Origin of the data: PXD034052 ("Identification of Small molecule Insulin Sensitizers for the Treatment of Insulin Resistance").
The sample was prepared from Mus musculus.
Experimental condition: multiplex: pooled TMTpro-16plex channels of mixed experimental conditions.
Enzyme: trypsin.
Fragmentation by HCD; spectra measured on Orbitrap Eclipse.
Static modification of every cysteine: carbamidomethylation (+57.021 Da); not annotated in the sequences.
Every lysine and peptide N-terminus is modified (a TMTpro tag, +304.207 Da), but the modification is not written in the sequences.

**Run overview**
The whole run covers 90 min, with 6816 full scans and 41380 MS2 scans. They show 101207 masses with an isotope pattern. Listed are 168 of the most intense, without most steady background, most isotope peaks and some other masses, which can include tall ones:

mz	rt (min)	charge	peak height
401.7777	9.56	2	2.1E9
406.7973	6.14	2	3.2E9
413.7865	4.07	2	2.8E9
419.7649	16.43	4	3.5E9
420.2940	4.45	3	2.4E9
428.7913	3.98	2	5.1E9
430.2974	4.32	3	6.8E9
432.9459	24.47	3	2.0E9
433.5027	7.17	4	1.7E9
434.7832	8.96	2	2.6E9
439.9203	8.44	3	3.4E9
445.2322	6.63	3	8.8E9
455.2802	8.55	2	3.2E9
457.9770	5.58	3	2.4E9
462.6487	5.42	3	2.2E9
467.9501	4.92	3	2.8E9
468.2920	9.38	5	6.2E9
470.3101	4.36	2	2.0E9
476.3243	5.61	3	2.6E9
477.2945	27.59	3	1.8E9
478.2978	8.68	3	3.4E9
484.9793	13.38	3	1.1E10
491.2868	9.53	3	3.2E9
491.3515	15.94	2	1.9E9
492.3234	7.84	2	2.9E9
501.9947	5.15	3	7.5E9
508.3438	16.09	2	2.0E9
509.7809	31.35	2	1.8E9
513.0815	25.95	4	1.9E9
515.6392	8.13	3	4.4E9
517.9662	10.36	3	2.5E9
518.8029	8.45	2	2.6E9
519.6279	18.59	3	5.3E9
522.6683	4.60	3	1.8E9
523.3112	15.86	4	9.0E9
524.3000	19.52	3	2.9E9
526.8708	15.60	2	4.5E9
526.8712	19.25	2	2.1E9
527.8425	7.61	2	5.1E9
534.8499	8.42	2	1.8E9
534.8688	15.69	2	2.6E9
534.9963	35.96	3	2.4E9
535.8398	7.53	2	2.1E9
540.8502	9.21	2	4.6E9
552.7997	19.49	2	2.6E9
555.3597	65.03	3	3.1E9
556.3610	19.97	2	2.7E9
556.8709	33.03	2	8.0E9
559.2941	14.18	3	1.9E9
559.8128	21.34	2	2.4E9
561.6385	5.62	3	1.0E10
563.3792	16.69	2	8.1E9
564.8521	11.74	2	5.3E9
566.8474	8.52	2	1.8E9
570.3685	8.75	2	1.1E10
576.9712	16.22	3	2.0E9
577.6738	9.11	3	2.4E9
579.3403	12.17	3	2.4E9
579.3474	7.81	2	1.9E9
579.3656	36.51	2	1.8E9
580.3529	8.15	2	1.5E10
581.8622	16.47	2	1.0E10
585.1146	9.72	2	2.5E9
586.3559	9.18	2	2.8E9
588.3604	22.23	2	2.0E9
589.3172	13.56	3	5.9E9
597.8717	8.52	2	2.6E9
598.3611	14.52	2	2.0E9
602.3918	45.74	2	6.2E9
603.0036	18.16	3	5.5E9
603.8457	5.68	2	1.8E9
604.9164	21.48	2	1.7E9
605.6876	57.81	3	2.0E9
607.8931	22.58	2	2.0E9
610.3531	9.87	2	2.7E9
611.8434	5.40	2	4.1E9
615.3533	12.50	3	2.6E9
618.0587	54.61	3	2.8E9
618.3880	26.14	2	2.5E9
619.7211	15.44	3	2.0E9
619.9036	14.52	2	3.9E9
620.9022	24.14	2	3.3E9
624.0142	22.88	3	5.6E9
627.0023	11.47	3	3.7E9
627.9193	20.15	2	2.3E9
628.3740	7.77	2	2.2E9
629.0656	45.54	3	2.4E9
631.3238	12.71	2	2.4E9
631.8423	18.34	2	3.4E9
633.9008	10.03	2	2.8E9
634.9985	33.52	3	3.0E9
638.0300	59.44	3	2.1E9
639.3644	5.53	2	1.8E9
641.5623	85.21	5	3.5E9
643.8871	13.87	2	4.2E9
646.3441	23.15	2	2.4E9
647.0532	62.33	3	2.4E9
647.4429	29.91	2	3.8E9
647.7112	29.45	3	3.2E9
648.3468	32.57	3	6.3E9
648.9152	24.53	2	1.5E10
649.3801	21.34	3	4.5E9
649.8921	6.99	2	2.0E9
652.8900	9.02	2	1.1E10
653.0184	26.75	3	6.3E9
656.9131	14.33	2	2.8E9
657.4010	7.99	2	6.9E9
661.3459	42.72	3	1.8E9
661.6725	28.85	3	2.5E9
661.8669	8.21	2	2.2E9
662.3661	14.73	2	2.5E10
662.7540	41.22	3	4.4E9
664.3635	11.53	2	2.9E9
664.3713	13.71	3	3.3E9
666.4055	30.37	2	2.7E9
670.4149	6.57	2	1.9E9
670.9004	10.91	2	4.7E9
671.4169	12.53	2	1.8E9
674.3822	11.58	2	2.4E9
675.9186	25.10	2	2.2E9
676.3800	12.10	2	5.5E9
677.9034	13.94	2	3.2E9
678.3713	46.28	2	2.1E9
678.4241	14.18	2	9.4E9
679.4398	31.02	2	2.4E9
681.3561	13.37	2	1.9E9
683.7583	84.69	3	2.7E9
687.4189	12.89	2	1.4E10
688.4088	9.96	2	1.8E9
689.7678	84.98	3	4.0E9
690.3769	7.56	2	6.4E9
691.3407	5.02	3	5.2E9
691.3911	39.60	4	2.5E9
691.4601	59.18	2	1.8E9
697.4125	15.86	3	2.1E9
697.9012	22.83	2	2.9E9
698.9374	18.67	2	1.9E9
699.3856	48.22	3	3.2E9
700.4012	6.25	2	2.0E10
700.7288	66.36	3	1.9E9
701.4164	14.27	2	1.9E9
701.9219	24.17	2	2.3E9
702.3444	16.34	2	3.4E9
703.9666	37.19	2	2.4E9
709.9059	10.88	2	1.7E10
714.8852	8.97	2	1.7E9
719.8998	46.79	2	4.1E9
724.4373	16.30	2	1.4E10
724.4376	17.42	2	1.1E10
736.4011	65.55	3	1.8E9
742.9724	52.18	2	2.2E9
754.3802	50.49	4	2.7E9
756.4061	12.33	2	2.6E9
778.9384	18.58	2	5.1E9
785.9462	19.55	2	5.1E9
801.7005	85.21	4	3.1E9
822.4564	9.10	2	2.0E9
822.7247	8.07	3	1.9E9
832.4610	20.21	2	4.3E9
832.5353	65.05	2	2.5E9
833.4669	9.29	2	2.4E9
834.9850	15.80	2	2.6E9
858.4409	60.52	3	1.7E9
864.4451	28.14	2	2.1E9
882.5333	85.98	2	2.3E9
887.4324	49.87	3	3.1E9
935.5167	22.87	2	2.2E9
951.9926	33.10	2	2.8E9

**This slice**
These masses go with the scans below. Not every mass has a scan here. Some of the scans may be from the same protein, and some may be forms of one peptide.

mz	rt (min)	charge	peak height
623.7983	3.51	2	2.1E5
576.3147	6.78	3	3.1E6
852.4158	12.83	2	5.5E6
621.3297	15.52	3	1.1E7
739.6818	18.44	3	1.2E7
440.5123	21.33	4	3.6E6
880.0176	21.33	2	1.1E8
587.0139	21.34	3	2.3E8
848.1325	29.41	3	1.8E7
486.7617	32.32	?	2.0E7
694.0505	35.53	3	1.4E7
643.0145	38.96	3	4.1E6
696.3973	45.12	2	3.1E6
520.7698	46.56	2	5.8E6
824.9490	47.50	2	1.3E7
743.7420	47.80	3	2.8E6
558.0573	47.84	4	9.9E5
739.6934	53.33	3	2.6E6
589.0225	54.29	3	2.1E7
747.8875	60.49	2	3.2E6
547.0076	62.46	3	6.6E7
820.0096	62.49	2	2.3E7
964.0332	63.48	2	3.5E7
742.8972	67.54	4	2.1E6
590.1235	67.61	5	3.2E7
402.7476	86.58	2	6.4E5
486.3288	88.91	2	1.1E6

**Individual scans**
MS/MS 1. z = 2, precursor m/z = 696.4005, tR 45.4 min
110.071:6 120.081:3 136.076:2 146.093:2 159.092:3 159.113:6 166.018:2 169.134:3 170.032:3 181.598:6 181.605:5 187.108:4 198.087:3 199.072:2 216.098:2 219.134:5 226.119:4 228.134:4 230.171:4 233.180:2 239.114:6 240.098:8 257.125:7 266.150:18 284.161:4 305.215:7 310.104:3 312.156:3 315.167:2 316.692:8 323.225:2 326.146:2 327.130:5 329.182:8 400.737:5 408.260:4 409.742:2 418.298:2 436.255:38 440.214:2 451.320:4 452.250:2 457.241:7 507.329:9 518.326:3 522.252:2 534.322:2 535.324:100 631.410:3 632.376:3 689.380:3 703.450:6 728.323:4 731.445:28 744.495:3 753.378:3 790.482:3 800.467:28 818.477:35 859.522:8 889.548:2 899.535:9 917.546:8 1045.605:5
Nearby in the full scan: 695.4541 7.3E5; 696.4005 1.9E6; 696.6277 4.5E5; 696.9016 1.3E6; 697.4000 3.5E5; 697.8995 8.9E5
Match: MVPVSVQQSL
Certainty: confident
From: Programmed cell death 6-interacting protein (Pdcd6ip, Q9WU78)
Annotation: 159.113 internal-VS-CO, 187.108 internal-VS, 198.087 internal-QS-H2O, 216.098 internal-QS, 219.134 y2, 228.134 internal-VQ, 257.125 internal-QQ, 266.150 internal-PVS-H2O, 284.161 internal-PVS, 305.215 tag ion, 315.167 internal-SVQ, 329.182 y3-H2O, 408.260 a1, 436.255 b1, 457.241 y4-H2O, 507.329 a2, 535.324 b2, 632.376 b3, 703.450 a4, 731.445 b4, 790.482 a5, 800.467 b5-H2O, 818.477 b5, 889.548 a6, 899.535 b6-H2O, 917.546 b6, 1045.605 b7

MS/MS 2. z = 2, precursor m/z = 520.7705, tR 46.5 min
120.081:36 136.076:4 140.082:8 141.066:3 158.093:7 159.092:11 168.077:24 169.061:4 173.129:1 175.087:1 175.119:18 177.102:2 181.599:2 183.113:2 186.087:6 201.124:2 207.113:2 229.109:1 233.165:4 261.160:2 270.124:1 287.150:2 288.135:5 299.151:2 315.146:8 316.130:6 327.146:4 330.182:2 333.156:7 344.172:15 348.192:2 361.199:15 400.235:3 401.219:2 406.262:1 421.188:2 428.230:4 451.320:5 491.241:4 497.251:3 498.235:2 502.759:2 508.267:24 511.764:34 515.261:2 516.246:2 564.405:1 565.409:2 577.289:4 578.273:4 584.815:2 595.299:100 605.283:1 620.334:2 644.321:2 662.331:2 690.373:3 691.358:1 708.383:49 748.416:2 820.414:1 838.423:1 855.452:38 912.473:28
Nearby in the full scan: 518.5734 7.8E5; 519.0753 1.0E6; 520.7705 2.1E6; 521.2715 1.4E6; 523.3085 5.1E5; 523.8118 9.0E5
Match: unknown

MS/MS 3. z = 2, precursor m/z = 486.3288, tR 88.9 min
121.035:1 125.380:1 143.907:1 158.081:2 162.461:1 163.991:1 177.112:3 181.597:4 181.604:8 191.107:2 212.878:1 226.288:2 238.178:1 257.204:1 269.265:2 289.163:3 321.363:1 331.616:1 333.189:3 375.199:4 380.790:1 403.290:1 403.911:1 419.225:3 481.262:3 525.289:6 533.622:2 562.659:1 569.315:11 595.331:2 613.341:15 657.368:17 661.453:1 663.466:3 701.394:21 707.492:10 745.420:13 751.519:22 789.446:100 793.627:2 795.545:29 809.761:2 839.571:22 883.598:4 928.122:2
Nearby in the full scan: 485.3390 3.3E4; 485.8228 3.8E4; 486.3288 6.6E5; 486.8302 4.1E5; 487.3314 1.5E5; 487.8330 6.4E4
Match: unassigned

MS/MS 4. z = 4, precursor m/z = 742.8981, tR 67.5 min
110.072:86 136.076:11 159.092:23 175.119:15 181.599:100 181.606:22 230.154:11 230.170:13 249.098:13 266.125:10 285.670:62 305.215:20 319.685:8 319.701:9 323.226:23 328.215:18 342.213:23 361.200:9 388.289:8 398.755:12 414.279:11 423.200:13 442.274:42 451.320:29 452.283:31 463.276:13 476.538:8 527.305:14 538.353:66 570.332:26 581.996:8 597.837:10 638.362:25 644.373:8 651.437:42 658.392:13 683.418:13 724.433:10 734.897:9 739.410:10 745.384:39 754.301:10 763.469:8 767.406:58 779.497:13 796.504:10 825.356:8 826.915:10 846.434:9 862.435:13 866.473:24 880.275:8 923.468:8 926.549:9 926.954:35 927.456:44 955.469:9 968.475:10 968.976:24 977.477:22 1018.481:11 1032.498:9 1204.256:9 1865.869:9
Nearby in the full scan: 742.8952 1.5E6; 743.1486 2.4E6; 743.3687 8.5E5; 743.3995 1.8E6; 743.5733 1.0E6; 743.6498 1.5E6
Match: HQILEQAVEDYAETVHQLSK plus a sodium ion in place of a proton (+21.982 Da), site not determined
Certainty: fairly confident
From: Spectrin beta chain, non-erythrocytic 1 (Sptbn1, Q62261)
Annotation: 110.072 imm(H), 136.076 imm(Y), 266.125 internal-HQ, 285.670 b2++, 305.215 tag ion, 342.213 b3++, 398.755 b4++, 414.279 a1, 442.274 b1, 451.320 y1, 463.276 b5++, 527.305 b6++, 538.353 y2, 570.332 b2, 651.437 y3, 683.418 b3, 745.384 b10++, 779.497 y4, 796.504 b4, 826.915 b11++, 862.435 b12++, 926.954 b13++, 927.456 b13++ M+1, 968.475 b14-H2O++, 977.477 b14++

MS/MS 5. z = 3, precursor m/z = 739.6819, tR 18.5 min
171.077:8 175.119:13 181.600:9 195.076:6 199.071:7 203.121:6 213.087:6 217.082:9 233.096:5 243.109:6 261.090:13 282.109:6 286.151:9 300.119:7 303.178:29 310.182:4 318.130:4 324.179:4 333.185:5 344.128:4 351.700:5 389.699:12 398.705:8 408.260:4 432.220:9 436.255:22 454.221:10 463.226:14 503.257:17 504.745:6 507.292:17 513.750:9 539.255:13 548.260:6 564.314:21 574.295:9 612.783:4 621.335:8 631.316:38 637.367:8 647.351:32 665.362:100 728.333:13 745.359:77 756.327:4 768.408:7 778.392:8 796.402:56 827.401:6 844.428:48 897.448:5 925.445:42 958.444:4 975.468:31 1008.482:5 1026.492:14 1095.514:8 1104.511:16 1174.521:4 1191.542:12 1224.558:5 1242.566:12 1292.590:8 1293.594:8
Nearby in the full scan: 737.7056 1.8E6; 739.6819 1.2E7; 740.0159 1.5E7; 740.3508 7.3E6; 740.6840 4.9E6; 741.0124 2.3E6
Match: MAGTMETSEMVNGAAEQR
Certainty: confident
From: Spectrin beta chain, non-erythrocytic 1 (Sptbn1, Q62261)
Annotation: 175.119 y1, 199.071 internal-SE-H2O, 217.082 internal-SE, 233.096 internal-TM, 243.109 internal-NGA, 261.090 internal-ME, 286.151 y2-NH3, 300.119 internal-ETS-H2O, 303.178 y2, 318.130 internal-ETS, 408.260 a1, 432.220 y3, 436.255 b1, 503.257 y4, 507.292 b2, 564.314 b3, 574.295 y5, 631.316 y6, 637.367 a4, 647.351 b4-H2O, 665.362 b4, 728.333 y7-NH3, 745.359 y7, 768.408 a5, 778.392 b5-H2O, 796.402 b5, 827.401 y8-NH3, 844.428 y8, 897.448 a6, 925.445 b6, 958.444 y9-NH3, 975.468 y9, 1008.482 b7-H2O, 1026.492 b7, 1095.514 b8-H2O, 1104.511 y10, 1174.521 y11-NH3, 1191.542 y11, 1224.558 b9-H2O, 1242.566 b9, 1292.590 y12, 1293.594 y12 M+1

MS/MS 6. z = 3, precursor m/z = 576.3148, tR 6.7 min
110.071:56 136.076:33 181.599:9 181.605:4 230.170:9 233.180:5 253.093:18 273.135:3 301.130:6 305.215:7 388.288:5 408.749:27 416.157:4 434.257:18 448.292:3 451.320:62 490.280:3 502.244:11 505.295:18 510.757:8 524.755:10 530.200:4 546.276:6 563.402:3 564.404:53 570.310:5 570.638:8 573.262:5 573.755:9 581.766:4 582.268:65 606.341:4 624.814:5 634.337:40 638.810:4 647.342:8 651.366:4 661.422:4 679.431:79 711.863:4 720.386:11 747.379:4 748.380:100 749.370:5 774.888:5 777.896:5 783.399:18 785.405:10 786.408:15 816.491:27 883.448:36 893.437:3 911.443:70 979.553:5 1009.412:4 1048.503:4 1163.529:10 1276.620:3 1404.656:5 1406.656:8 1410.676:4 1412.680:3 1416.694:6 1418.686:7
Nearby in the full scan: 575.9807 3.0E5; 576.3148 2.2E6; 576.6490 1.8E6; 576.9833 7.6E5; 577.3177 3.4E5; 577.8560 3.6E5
Match: EAENYHDIK
Certainty: confident
From: Spectrin beta chain, non-erythrocytic 1 (Sptbn1, Q62261)
Annotation: 110.071 imm(H), 136.076 imm(Y), 253.093 internal-HD, 273.135 internal-YH-CO, 301.130 internal-YH, 305.215 tag ion, 408.749 y4++, 416.157 internal-YHD, 434.257 b1, 451.320 y1, 490.280 y5++, 505.295 b2, 524.755 b6++, 530.200 internal-NYHD, 564.404 y2, 570.310 prec-H2O+++, 570.638 prec-NH3+++, 573.262 b7-H2O++, 573.755 b7-NH3++, 582.268 b7++, 606.341 a3, 634.337 b3, 638.810 b8++, 647.342 y8++, 661.422 y3-H2O, 679.431 y3, 720.386 a4, 748.380 b4, 816.491 y4, 883.448 a5, 893.437 b5-H2O, 911.443 b5, 979.553 y5, 1048.503 b6, 1163.529 b7, 1276.620 b8

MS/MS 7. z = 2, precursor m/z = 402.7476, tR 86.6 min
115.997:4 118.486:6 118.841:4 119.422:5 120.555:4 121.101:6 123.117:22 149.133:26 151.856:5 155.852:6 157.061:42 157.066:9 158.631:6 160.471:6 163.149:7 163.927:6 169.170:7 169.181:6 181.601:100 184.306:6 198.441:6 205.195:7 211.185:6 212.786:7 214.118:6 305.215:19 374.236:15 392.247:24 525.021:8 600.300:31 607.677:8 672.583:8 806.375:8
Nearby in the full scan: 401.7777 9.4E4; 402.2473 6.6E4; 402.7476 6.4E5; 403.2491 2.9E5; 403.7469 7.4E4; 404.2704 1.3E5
Match: no peptide assigned

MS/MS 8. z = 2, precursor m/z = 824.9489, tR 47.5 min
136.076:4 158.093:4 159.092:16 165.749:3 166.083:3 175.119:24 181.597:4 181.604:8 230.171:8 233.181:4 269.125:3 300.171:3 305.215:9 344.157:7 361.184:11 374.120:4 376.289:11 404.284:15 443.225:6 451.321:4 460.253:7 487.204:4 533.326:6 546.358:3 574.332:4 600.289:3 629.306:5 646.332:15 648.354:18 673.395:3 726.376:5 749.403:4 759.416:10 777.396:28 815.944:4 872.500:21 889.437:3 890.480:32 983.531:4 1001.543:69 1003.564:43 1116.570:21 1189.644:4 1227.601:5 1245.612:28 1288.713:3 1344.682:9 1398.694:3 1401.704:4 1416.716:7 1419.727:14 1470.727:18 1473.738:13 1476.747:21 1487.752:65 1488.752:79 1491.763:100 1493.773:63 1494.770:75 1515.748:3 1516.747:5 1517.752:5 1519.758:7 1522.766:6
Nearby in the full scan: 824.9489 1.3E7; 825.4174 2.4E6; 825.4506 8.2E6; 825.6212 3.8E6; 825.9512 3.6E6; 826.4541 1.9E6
Match: VEDEILWVGER
Certainty: confident
From: Spectrin beta chain, non-erythrocytic 1 (Sptbn1, Q62261)
Annotation: 158.093 y1-NH3, 159.092 imm(W), 175.119 y1, 300.171 internal-LW, 305.215 tag ion, 344.157 y3-NH3, 361.184 y3, 374.120 internal-EDE, 376.289 a1, 404.284 b1, 443.225 y4-NH3, 460.253 y4, 487.204 internal-EDEI, 533.326 b2, 629.306 y5-NH3, 646.332 y5, 648.354 b3, 749.403 a4, 759.416 y6, 777.396 b4, 815.944 prec-H2O++, 872.500 y7, 890.480 b5, 983.531 y8-H2O, 1001.543 y8, 1003.564 b6, 1116.570 y9, 1189.644 b7, 1227.601 y10-H2O, 1245.612 y10, 1288.713 b8

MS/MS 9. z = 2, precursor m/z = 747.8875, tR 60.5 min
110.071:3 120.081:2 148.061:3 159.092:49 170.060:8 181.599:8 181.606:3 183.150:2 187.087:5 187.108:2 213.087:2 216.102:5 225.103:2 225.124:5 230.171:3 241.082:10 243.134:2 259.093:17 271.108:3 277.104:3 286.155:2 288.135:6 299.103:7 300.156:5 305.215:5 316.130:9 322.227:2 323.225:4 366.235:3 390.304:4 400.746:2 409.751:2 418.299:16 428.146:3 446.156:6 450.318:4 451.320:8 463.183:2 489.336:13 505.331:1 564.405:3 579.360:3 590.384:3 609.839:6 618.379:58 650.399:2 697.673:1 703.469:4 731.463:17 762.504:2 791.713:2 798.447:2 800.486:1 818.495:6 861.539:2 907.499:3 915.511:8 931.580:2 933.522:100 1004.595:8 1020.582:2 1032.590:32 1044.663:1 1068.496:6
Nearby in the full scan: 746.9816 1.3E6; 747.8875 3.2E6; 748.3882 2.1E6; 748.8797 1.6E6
Match: LAEISDVWEE
Certainty: confident
From: Spectrin beta chain, non-erythrocytic 1 (Sptbn1, Q62261)
Annotation: 148.061 y1, 159.092 imm(W), 225.124 internal-EI-H2O, 243.134 internal-EI, 259.093 y2-H2O, 277.104 y2, 286.155 internal-VW, 288.135 internal-WE-CO, 305.215 tag ion, 316.130 internal-WE, 390.304 a1, 418.299 b1, 463.183 y3, 489.336 b2, 590.384 a3, 618.379 b3, 703.469 a4, 731.463 b4, 800.486 b5-H2O, 818.495 b5, 915.511 b6-H2O, 933.522 b6, 1004.595 a7, 1032.590 b7

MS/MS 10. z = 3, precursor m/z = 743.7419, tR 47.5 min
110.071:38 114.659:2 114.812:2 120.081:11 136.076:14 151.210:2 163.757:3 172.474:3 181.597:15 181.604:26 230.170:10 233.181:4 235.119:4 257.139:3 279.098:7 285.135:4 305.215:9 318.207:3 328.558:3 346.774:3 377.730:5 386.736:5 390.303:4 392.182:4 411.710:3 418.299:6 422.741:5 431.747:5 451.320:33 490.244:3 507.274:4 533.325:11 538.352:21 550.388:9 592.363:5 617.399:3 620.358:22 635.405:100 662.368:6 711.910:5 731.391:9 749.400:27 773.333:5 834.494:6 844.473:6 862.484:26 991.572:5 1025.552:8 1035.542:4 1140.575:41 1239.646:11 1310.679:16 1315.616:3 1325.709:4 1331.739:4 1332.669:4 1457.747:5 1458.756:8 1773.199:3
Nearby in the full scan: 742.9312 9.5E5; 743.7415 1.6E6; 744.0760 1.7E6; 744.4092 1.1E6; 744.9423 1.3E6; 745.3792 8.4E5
Match: LDESIYDVAFHPSK
Certainty: confident
From: Striatin-3 (Strn3, Q9ERG2)
Annotation: 110.071 imm(H), 120.081 imm(F), 136.076 imm(Y), 235.119 internal-HP, 257.139 internal-FH-CO, 279.098 internal-YD, 285.135 internal-FH, 305.215 tag ion, 318.207 y3++, 377.730 y4-H2O++, 386.736 y4++, 390.303 a1, 392.182 internal-IYD, 418.299 b1, 451.320 y1, 533.325 b2, 538.352 y2, 617.399 y3-H2O, 635.405 y3, 662.368 b3, 731.391 b4-H2O, 749.400 b4, 834.494 a5, 844.473 b5-H2O, 862.484 b5, 1025.552 b6, 1140.575 b7, 1239.646 b8, 1310.679 b9, 1457.747 b10, 1458.756 b10 M+1

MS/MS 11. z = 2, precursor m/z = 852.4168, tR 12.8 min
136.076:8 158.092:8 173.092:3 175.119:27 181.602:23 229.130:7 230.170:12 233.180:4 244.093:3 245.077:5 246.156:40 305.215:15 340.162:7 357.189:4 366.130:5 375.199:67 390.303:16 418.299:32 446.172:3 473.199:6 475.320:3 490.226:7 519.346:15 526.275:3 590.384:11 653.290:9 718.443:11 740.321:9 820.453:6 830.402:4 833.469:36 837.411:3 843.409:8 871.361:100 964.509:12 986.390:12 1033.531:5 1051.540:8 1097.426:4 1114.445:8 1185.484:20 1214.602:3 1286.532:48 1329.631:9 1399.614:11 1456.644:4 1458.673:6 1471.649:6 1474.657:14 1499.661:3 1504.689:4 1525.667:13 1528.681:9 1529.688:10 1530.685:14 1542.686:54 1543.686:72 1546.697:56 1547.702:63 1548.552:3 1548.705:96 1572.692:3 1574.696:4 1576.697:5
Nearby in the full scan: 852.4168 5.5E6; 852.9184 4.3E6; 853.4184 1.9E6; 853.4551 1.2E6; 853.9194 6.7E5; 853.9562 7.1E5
Match: LTAQDMSYDEAR
Certainty: confident
From: Spectrin beta chain, non-erythrocytic 1 (Sptbn1, Q62261)
Annotation: 136.076 imm(Y), 158.092 y1-NH3, 173.092 internal-TA, 175.119 y1, 229.130 y2-NH3, 244.093 internal-QD, 245.077 internal-DE, 246.156 y2, 305.215 tag ion, 357.189 y3-H2O, 366.130 internal-SYD, 375.199 y3, 390.303 a1, 418.299 b1, 446.172 internal-AQDM, 473.199 y4-NH3, 490.226 y4, 519.346 b2, 590.384 b3, 653.290 y5, 718.443 b4, 740.321 y6, 833.469 b5, 843.409 prec-H2O++, 871.361 y7, 964.509 b6, 986.390 y8, 1033.531 b7-H2O, 1051.540 b7, 1097.426 y9-NH3, 1114.445 y9, 1185.484 y10, 1214.602 b8, 1286.532 y11, 1329.631 b9, 1458.673 b10

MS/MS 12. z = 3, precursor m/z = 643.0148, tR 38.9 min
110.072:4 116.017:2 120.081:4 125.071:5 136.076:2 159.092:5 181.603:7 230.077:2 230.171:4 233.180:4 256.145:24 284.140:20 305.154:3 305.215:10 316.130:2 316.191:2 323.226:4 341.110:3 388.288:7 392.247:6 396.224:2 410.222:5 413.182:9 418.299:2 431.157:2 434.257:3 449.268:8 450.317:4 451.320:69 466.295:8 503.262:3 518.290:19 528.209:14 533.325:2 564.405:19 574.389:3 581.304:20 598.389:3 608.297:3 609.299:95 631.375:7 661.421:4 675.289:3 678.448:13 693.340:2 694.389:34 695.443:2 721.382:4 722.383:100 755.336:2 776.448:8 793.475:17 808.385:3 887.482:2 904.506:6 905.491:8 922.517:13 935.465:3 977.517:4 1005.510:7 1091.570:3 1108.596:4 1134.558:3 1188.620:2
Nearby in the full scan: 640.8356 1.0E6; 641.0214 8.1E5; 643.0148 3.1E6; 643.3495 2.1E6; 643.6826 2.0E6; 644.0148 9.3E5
Match: SGCLPWEDNLK
Certainty: confident
From: Serine/threonine-protein kinase VRK1 (Vrk1, Q80X41)
Annotation: 159.092 imm(W), 230.077 internal-DN, 256.145 internal-PW-CO, 284.140 internal-PW, 305.215 tag ion, 316.130 internal-WE, 392.247 b1, 413.182 internal-PWE, 431.157 internal-WED, 449.268 b2, 451.320 y1, 528.209 internal-PWED, 564.405 y2, 581.304 a3, 609.299 b3, 661.421 y3-NH3, 678.448 y3, 694.389 a4, 722.383 b4, 755.336 internal-PWEDNL, 776.448 y4-NH3, 793.475 y4, 904.506 y5-H2O, 905.491 y5-NH3, 922.517 y5, 977.517 a6, 1005.510 b6, 1091.570 y6-NH3, 1108.596 y6, 1134.558 b7, 1188.620 y7-NH3

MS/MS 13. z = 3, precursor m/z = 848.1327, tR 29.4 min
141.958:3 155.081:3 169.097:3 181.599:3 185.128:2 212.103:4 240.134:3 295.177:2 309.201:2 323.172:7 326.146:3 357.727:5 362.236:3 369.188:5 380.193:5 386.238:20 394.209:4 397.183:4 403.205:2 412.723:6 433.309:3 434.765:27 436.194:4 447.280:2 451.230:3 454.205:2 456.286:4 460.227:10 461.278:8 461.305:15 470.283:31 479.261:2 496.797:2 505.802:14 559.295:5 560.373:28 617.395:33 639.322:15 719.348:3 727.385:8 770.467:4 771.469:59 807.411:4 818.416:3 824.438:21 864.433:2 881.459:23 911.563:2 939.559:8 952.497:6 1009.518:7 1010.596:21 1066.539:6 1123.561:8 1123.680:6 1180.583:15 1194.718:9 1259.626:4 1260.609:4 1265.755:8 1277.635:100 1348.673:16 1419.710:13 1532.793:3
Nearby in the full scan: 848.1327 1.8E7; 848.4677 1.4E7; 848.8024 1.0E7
Match: GVVGPGPAAIAAPGGGGAGPPAVGGGGGR
Certainty: confident
From: Oxysterol-binding protein 1 (Osbp, Q3B7Z2)
Annotation: 155.081 internal-GP, 169.097 internal-PA, 185.128 internal-AI, 212.103 internal-GPG, 240.134 internal-PAA, 323.172 internal-PGPA, 326.146 internal-PGGGG, 362.236 b1, 394.209 internal-PGPAA, 397.183 internal-PGGGGA, 403.205 y5, 412.723 y10++, 433.309 a2, 460.227 y6, 461.305 b2, 479.261 internal-PPAVGG, 559.295 y7, 560.373 b3, 617.395 b4, 639.322 y17++, 727.385 y9, 771.469 b6, 807.411 y10-NH3, 824.438 y10, 864.433 y11-NH3, 881.459 y11, 911.563 a8, 939.559 b8, 952.497 y12, 1009.518 y13, 1010.596 b9, 1066.539 y14, 1123.561 y15, 1123.680 b10, 1180.583 y16, 1194.718 b11, 1260.609 y17-NH3, 1265.755 b12, 1277.635 y17, 1348.673 y18, 1419.710 y19, 1532.793 y20

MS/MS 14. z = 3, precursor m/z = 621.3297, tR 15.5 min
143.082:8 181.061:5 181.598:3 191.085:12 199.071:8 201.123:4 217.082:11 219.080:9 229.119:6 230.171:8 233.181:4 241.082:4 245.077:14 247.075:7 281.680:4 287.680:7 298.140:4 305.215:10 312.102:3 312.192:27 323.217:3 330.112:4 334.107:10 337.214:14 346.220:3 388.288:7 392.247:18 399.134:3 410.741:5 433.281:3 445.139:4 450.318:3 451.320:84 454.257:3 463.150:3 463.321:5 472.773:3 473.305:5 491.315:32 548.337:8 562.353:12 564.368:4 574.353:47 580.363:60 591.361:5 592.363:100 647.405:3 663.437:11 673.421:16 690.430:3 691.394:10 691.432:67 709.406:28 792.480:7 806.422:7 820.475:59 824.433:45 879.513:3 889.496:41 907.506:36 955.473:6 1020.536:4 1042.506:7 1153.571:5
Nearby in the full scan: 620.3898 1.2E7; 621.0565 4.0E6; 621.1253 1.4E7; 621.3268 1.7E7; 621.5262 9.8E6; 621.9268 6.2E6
Match: MRDIMDSEEK
Certainty: leaning
Alternatives: MRDIMSDEEK (doubtful)
From: Tripartite motif-containing protein 12A (Trim12a, Q99PQ1), if the peptide is right
Annotation for the first candidate: 199.071 internal-SE-H2O, 201.123 internal-DI-CO, 217.082 internal-SE, 219.080 internal-MD-CO, 229.119 internal-DI, 247.075 internal-MD, 281.680 y2-H2O++, 287.680 b2-H2O++, 305.215 tag ion, 334.107 internal-MDS, 410.741 b4++, 451.320 y1, 463.150 internal-MDSE, 562.353 y2-H2O, 564.368 a2, 574.353 b2-H2O, 580.363 y2, 592.363 b2, 691.394 y3-H2O, 709.406 y3, 792.480 a4, 820.475 b4, 1042.506 y6, 1153.571 b7

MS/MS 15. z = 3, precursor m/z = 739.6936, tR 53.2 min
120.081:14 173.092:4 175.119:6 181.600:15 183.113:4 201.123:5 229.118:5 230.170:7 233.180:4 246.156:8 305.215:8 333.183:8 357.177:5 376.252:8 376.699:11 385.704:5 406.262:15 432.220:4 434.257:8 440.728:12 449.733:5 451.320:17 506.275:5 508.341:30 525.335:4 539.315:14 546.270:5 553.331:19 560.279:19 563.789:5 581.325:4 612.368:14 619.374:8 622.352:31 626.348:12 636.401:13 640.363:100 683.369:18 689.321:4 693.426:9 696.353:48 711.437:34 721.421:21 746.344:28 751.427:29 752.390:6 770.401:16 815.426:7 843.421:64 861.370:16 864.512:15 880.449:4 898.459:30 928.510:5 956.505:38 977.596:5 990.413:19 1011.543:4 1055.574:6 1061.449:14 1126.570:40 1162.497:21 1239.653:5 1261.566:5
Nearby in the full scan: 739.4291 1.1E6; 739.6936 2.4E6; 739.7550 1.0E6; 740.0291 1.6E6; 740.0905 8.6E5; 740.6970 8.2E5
Match: EFDFLVTAEDGEGAGEAR
Certainty: confident
From: Striatin-3 (Strn3, Q9ERG2)
Annotation: 120.081 imm(F), 175.119 y1, 246.156 y2, 305.215 tag ion, 406.262 a1, 432.220 y4, 434.257 b1, 553.331 a2, 560.279 y6, 581.325 b2, 689.321 y7, 696.353 b3, 746.344 y8, 815.426 a4, 843.421 b4, 861.370 y9, 928.510 a5, 956.505 b5, 990.413 y10, 1055.574 b6, 1061.449 y11, 1162.497 y12, 1261.566 y13
Likely also present: AYSGSQIDILIDQGK (3+, m/z 739.42): 451.320 y1, 508.341 y2, 539.315 b2, 626.348 b3, 636.401 y3, 683.369 b4, 751.427 y4, 770.401 b5, 864.512 y5, 898.459 b6, 977.596 y6, 1011.543 b7, 1126.570 b8, 1239.653 b9

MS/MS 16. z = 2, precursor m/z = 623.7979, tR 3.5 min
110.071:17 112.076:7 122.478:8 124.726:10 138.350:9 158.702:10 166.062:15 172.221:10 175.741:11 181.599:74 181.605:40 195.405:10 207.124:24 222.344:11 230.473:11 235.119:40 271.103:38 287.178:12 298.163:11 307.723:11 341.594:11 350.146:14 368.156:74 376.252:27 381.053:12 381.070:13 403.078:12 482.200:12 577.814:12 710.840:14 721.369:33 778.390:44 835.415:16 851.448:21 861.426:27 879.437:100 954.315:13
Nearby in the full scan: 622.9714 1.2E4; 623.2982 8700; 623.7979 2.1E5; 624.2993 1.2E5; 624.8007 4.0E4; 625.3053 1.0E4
Match: ATEDGTPHD
Certainty: confident
From: Oxysterol-binding protein 1 (Osbp, Q3B7Z2)
Annotation: 110.071 imm(H), 207.124 internal-PH-CO, 235.119 internal-PH, 271.103 y2, 350.146 y3-H2O, 368.156 y3, 376.252 b1, 721.369 b4, 778.390 b5, 851.448 a6, 861.426 b6-H2O, 879.437 b6

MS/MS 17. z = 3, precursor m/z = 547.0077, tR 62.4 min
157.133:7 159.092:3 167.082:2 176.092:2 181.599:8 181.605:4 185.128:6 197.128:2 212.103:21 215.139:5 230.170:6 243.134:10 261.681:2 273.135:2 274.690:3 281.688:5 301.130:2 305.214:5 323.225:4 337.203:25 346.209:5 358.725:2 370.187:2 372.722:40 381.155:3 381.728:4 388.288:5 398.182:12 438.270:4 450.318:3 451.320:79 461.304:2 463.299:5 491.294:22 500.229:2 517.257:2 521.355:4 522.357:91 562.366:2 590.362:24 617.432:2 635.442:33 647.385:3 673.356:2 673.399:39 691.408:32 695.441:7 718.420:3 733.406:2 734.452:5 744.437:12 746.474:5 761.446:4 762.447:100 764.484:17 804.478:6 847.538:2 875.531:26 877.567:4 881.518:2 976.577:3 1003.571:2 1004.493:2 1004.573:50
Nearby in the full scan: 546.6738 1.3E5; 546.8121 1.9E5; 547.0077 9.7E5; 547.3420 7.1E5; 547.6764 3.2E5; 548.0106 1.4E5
Match: WVTALELAK
Certainty: confident
From: Oxysterol-binding protein 1 (Osbp, Q3B7Z2)
Annotation: 157.133 internal-AL-CO, 159.092 imm(W), 185.128 internal-AL, 215.139 internal-LE-CO, 243.134 internal-LE, 261.681 y2++, 305.214 tag ion, 451.320 y1, 463.299 a1, 491.294 b1, 522.357 y2, 562.366 a2, 590.362 b2, 617.432 y3-H2O, 635.442 y3, 673.399 b3-H2O, 691.408 b3, 734.452 a4, 744.437 b4-H2O, 746.474 y4-H2O, 762.447 b4, 764.484 y4, 847.538 a5, 875.531 b5, 877.567 y5, 976.577 a6, 1004.573 b6

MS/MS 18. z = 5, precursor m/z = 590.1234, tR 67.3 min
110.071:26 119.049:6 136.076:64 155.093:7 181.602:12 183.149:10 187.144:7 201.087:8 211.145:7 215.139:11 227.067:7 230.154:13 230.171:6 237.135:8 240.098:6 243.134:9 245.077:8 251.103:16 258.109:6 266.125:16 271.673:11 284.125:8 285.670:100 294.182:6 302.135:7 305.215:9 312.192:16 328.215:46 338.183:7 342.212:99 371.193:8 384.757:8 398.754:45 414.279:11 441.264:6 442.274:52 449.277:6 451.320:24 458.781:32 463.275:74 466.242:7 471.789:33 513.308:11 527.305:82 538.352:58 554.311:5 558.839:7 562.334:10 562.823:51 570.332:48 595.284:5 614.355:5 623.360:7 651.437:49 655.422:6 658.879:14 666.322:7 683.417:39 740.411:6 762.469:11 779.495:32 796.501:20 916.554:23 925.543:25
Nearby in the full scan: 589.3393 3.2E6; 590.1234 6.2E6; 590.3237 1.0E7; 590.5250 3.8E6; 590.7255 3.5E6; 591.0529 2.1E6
Against scan 4, the neutral mass is about 21.98 Da lighter. The peaks in common include that scan's b4, b4++, b5++, b6++, y1, y2, y3 and y4.
Match: HQILEQAVEDYAETVHQLSK
Certainty: confident
From: Spectrin beta chain, non-erythrocytic 1 (Sptbn1, Q62261)
Annotation: 110.071 imm(H), 136.076 imm(Y), 201.087 internal-AE, 215.139 internal-LE-CO, 227.067 internal-ED-H2O, 237.135 internal-VH, 240.098 internal-EQ-H2O, 243.134 internal-LE, 245.077 internal-ED, 258.109 internal-EQ, 266.125 internal-HQ, 284.125 internal-AET-H2O, 285.670 b2++, 302.135 internal-AET, 305.215 tag ion, 338.183 internal-TVH, 342.212 b3++, 371.193 internal-LEQ, 398.754 b4++, 414.279 a1, 442.274 b1, 451.320 y1, 458.781 y5++, 463.275 b5++, 466.242 internal-TVHQ, 527.305 b6++, 538.352 y2, 554.311 b7-NH3++, 558.839 y7++, 562.823 b7++, 570.332 b2, 614.355 y8-H2O++, 623.360 y8++, 651.437 y3, 655.422 a3, 658.879 y9++, 683.417 b3, 740.411 y10++, 762.469 y4-NH3, 779.495 y4, 796.501 b4, 916.554 y5, 925.543 b5

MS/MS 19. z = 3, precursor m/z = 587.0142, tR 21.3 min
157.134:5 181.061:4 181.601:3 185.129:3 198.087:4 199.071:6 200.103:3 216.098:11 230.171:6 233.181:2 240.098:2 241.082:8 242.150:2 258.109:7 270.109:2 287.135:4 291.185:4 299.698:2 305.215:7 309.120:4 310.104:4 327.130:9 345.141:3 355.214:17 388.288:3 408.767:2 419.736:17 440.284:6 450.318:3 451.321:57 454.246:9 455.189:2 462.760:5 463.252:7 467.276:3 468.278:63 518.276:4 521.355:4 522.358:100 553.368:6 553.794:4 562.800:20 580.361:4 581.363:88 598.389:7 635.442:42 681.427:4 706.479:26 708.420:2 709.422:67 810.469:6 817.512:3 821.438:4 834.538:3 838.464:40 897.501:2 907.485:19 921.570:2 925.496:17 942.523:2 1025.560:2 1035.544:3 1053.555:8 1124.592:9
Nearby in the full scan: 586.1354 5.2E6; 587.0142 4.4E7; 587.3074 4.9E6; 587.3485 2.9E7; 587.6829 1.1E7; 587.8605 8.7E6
Match: YIASAGADALAK
Certainty: confident
From: Striatin-3 (Strn3, Q9ERG2) (or a close relative)
Annotation: 157.134 internal-IA-CO, 185.129 internal-IA, 198.087 internal-SAG-H2O, 200.103 internal-AGA, 216.098 internal-SAG, 258.109 internal-ADA, 287.135 internal-ASAG, 305.215 tag ion, 440.284 a1, 451.321 y1, 468.278 b1, 522.358 y2, 553.368 a2, 581.363 b2, 635.442 y3, 706.479 y4, 810.469 b5, 1025.560 a8, 1035.544 b8-H2O, 1053.555 b8, 1124.592 b9

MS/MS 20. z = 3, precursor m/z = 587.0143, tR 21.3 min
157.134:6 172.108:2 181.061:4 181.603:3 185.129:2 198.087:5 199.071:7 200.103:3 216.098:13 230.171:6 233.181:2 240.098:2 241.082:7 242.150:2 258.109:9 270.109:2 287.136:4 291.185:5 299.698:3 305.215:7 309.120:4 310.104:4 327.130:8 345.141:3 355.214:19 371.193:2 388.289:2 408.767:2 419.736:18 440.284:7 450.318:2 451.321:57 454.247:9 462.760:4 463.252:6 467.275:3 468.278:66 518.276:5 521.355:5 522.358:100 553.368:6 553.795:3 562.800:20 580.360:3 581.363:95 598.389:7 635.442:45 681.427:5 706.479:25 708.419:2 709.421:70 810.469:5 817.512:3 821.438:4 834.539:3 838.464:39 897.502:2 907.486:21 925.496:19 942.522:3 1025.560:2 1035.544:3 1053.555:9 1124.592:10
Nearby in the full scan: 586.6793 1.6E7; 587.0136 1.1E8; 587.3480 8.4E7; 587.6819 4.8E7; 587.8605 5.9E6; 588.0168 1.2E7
The same precursor as scan 19 and at about the same time. Shared peaks include scan 19's b2, b5, b8, b9, y1, y2, y3 and y4.
Match: YIASAGADALAK
Certainty: confident
From: Striatin-3 (Strn3, Q9ERG2) (or a close relative)
Annotation: 157.134 internal-IA-CO, 185.129 internal-IA, 198.087 internal-SAG-H2O, 200.103 internal-AGA, 216.098 internal-SAG, 258.109 internal-ADA, 287.136 internal-ASAG, 305.215 tag ion, 371.193 internal-ADAL, 440.284 a1, 451.321 y1, 468.278 b1, 522.358 y2, 553.368 a2, 581.363 b2, 635.442 y3, 706.479 y4, 810.469 b5, 1025.560 a8, 1035.544 b8-H2O, 1053.555 b8, 1124.592 b9

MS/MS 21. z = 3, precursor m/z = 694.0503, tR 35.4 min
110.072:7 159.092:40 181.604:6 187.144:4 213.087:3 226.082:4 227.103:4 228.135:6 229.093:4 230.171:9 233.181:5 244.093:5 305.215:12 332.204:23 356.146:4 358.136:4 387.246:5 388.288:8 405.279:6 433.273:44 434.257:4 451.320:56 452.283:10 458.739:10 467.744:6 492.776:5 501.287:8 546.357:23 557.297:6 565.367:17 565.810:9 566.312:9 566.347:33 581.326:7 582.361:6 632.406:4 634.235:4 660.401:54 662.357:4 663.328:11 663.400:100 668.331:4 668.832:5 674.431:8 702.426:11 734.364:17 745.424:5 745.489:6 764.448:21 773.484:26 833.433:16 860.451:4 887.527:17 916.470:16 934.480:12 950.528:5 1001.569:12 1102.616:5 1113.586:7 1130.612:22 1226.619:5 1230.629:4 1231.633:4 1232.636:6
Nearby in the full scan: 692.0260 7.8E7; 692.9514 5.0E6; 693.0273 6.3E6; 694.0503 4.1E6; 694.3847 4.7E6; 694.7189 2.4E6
Match: QLNLNNEWTPDK
Certainty: confident
From: Volume-regulated anion channel subunit LRRC8C (Lrrc8c, Q8R502)
Annotation: 159.092 imm(W), 213.087 internal-PD, 226.082 internal-NE-H2O, 228.135 internal-LN, 229.093 internal-NN, 244.093 internal-NE, 305.215 tag ion, 332.204 y3++, 358.136 internal-NNE, 405.279 a1, 433.273 b1, 451.320 y1, 546.357 b2, 566.347 y2, 632.406 a3, 660.401 b3, 663.400 y3, 745.489 a4, 764.448 y4, 773.484 b4, 887.527 b5, 950.528 y5, 1001.569 b6, 1102.616 a7, 1113.586 b7-NH3, 1130.612 b7

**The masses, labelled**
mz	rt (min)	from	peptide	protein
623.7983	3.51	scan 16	ATEDGTPHD	Osbp
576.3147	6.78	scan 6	EAENYHDIK	Sptbn1
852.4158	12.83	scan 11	LTAQDMSYDEAR	Sptbn1
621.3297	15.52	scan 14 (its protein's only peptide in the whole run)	MRDIMDSEEK (uncertain)	Trim12a, if the peptide is right (rests on one peptide)
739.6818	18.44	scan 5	MAGTMETSEMVNGAAEQR	Sptbn1
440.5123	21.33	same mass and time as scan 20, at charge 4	YIASAGADALAK	Strn3 (or a close relative)
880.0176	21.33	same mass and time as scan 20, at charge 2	YIASAGADALAK	Strn3 (or a close relative)
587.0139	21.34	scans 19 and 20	YIASAGADALAK	Strn3 (or a close relative)
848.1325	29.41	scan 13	GVVGPGPAAIAAPGGGGAGPPAVGGGGGR	Osbp
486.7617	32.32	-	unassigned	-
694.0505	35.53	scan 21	QLNLNNEWTPDK	Lrrc8c
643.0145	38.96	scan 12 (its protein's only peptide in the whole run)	SGCLPWEDNLK	Vrk1 (rests on one peptide)
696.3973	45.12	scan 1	MVPVSVQQSL	Pdcd6ip
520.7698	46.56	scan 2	unassigned	-
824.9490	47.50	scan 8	VEDEILWVGER	Sptbn1
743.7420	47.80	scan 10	LDESIYDVAFHPSK	Strn3
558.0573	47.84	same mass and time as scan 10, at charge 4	LDESIYDVAFHPSK	Strn3
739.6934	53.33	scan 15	EFDFLVTAEDGEGAGEAR	Strn3
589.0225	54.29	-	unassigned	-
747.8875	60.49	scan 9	LAEISDVWEE	Sptbn1
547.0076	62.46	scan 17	WVTALELAK	Osbp
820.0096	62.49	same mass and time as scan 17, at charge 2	WVTALELAK	Osbp
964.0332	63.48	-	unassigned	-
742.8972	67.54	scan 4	HQILEQAVEDYAETVHQLSK with a sodium ion in place of a proton (+21.982 Da); the site is not settled	Sptbn1
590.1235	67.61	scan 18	HQILEQAVEDYAETVHQLSK	Sptbn1
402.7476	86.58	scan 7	unassigned	-
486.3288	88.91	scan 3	unassigned	-

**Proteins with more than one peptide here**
- Scans 4, 5, 6, 8, 9, 11 and 18: 6 peptides of Spectrin beta chain, non-erythrocytic 1 (Sptbn1, Q62261). These scans cover residues 489-497, 1037-1046, 1296-1307, 1494-1504, 1634-1653 and 2140-2157 of its 2363 residues.
- Scans 10, 15, 19 and 20: 3 peptides of Striatin-3 (Strn3, Q9ERG2). These scans cover residues 303-320, 767-780 and 782-793 of its 796 residues. 1 of the peptides could also come from a close relative.
- Scans 13, 16 and 17: 3 peptides of Oxysterol-binding protein 1 (Osbp, Q3B7Z2). These scans cover residues 8-36, 170-178 and 755-763 of its 805 residues.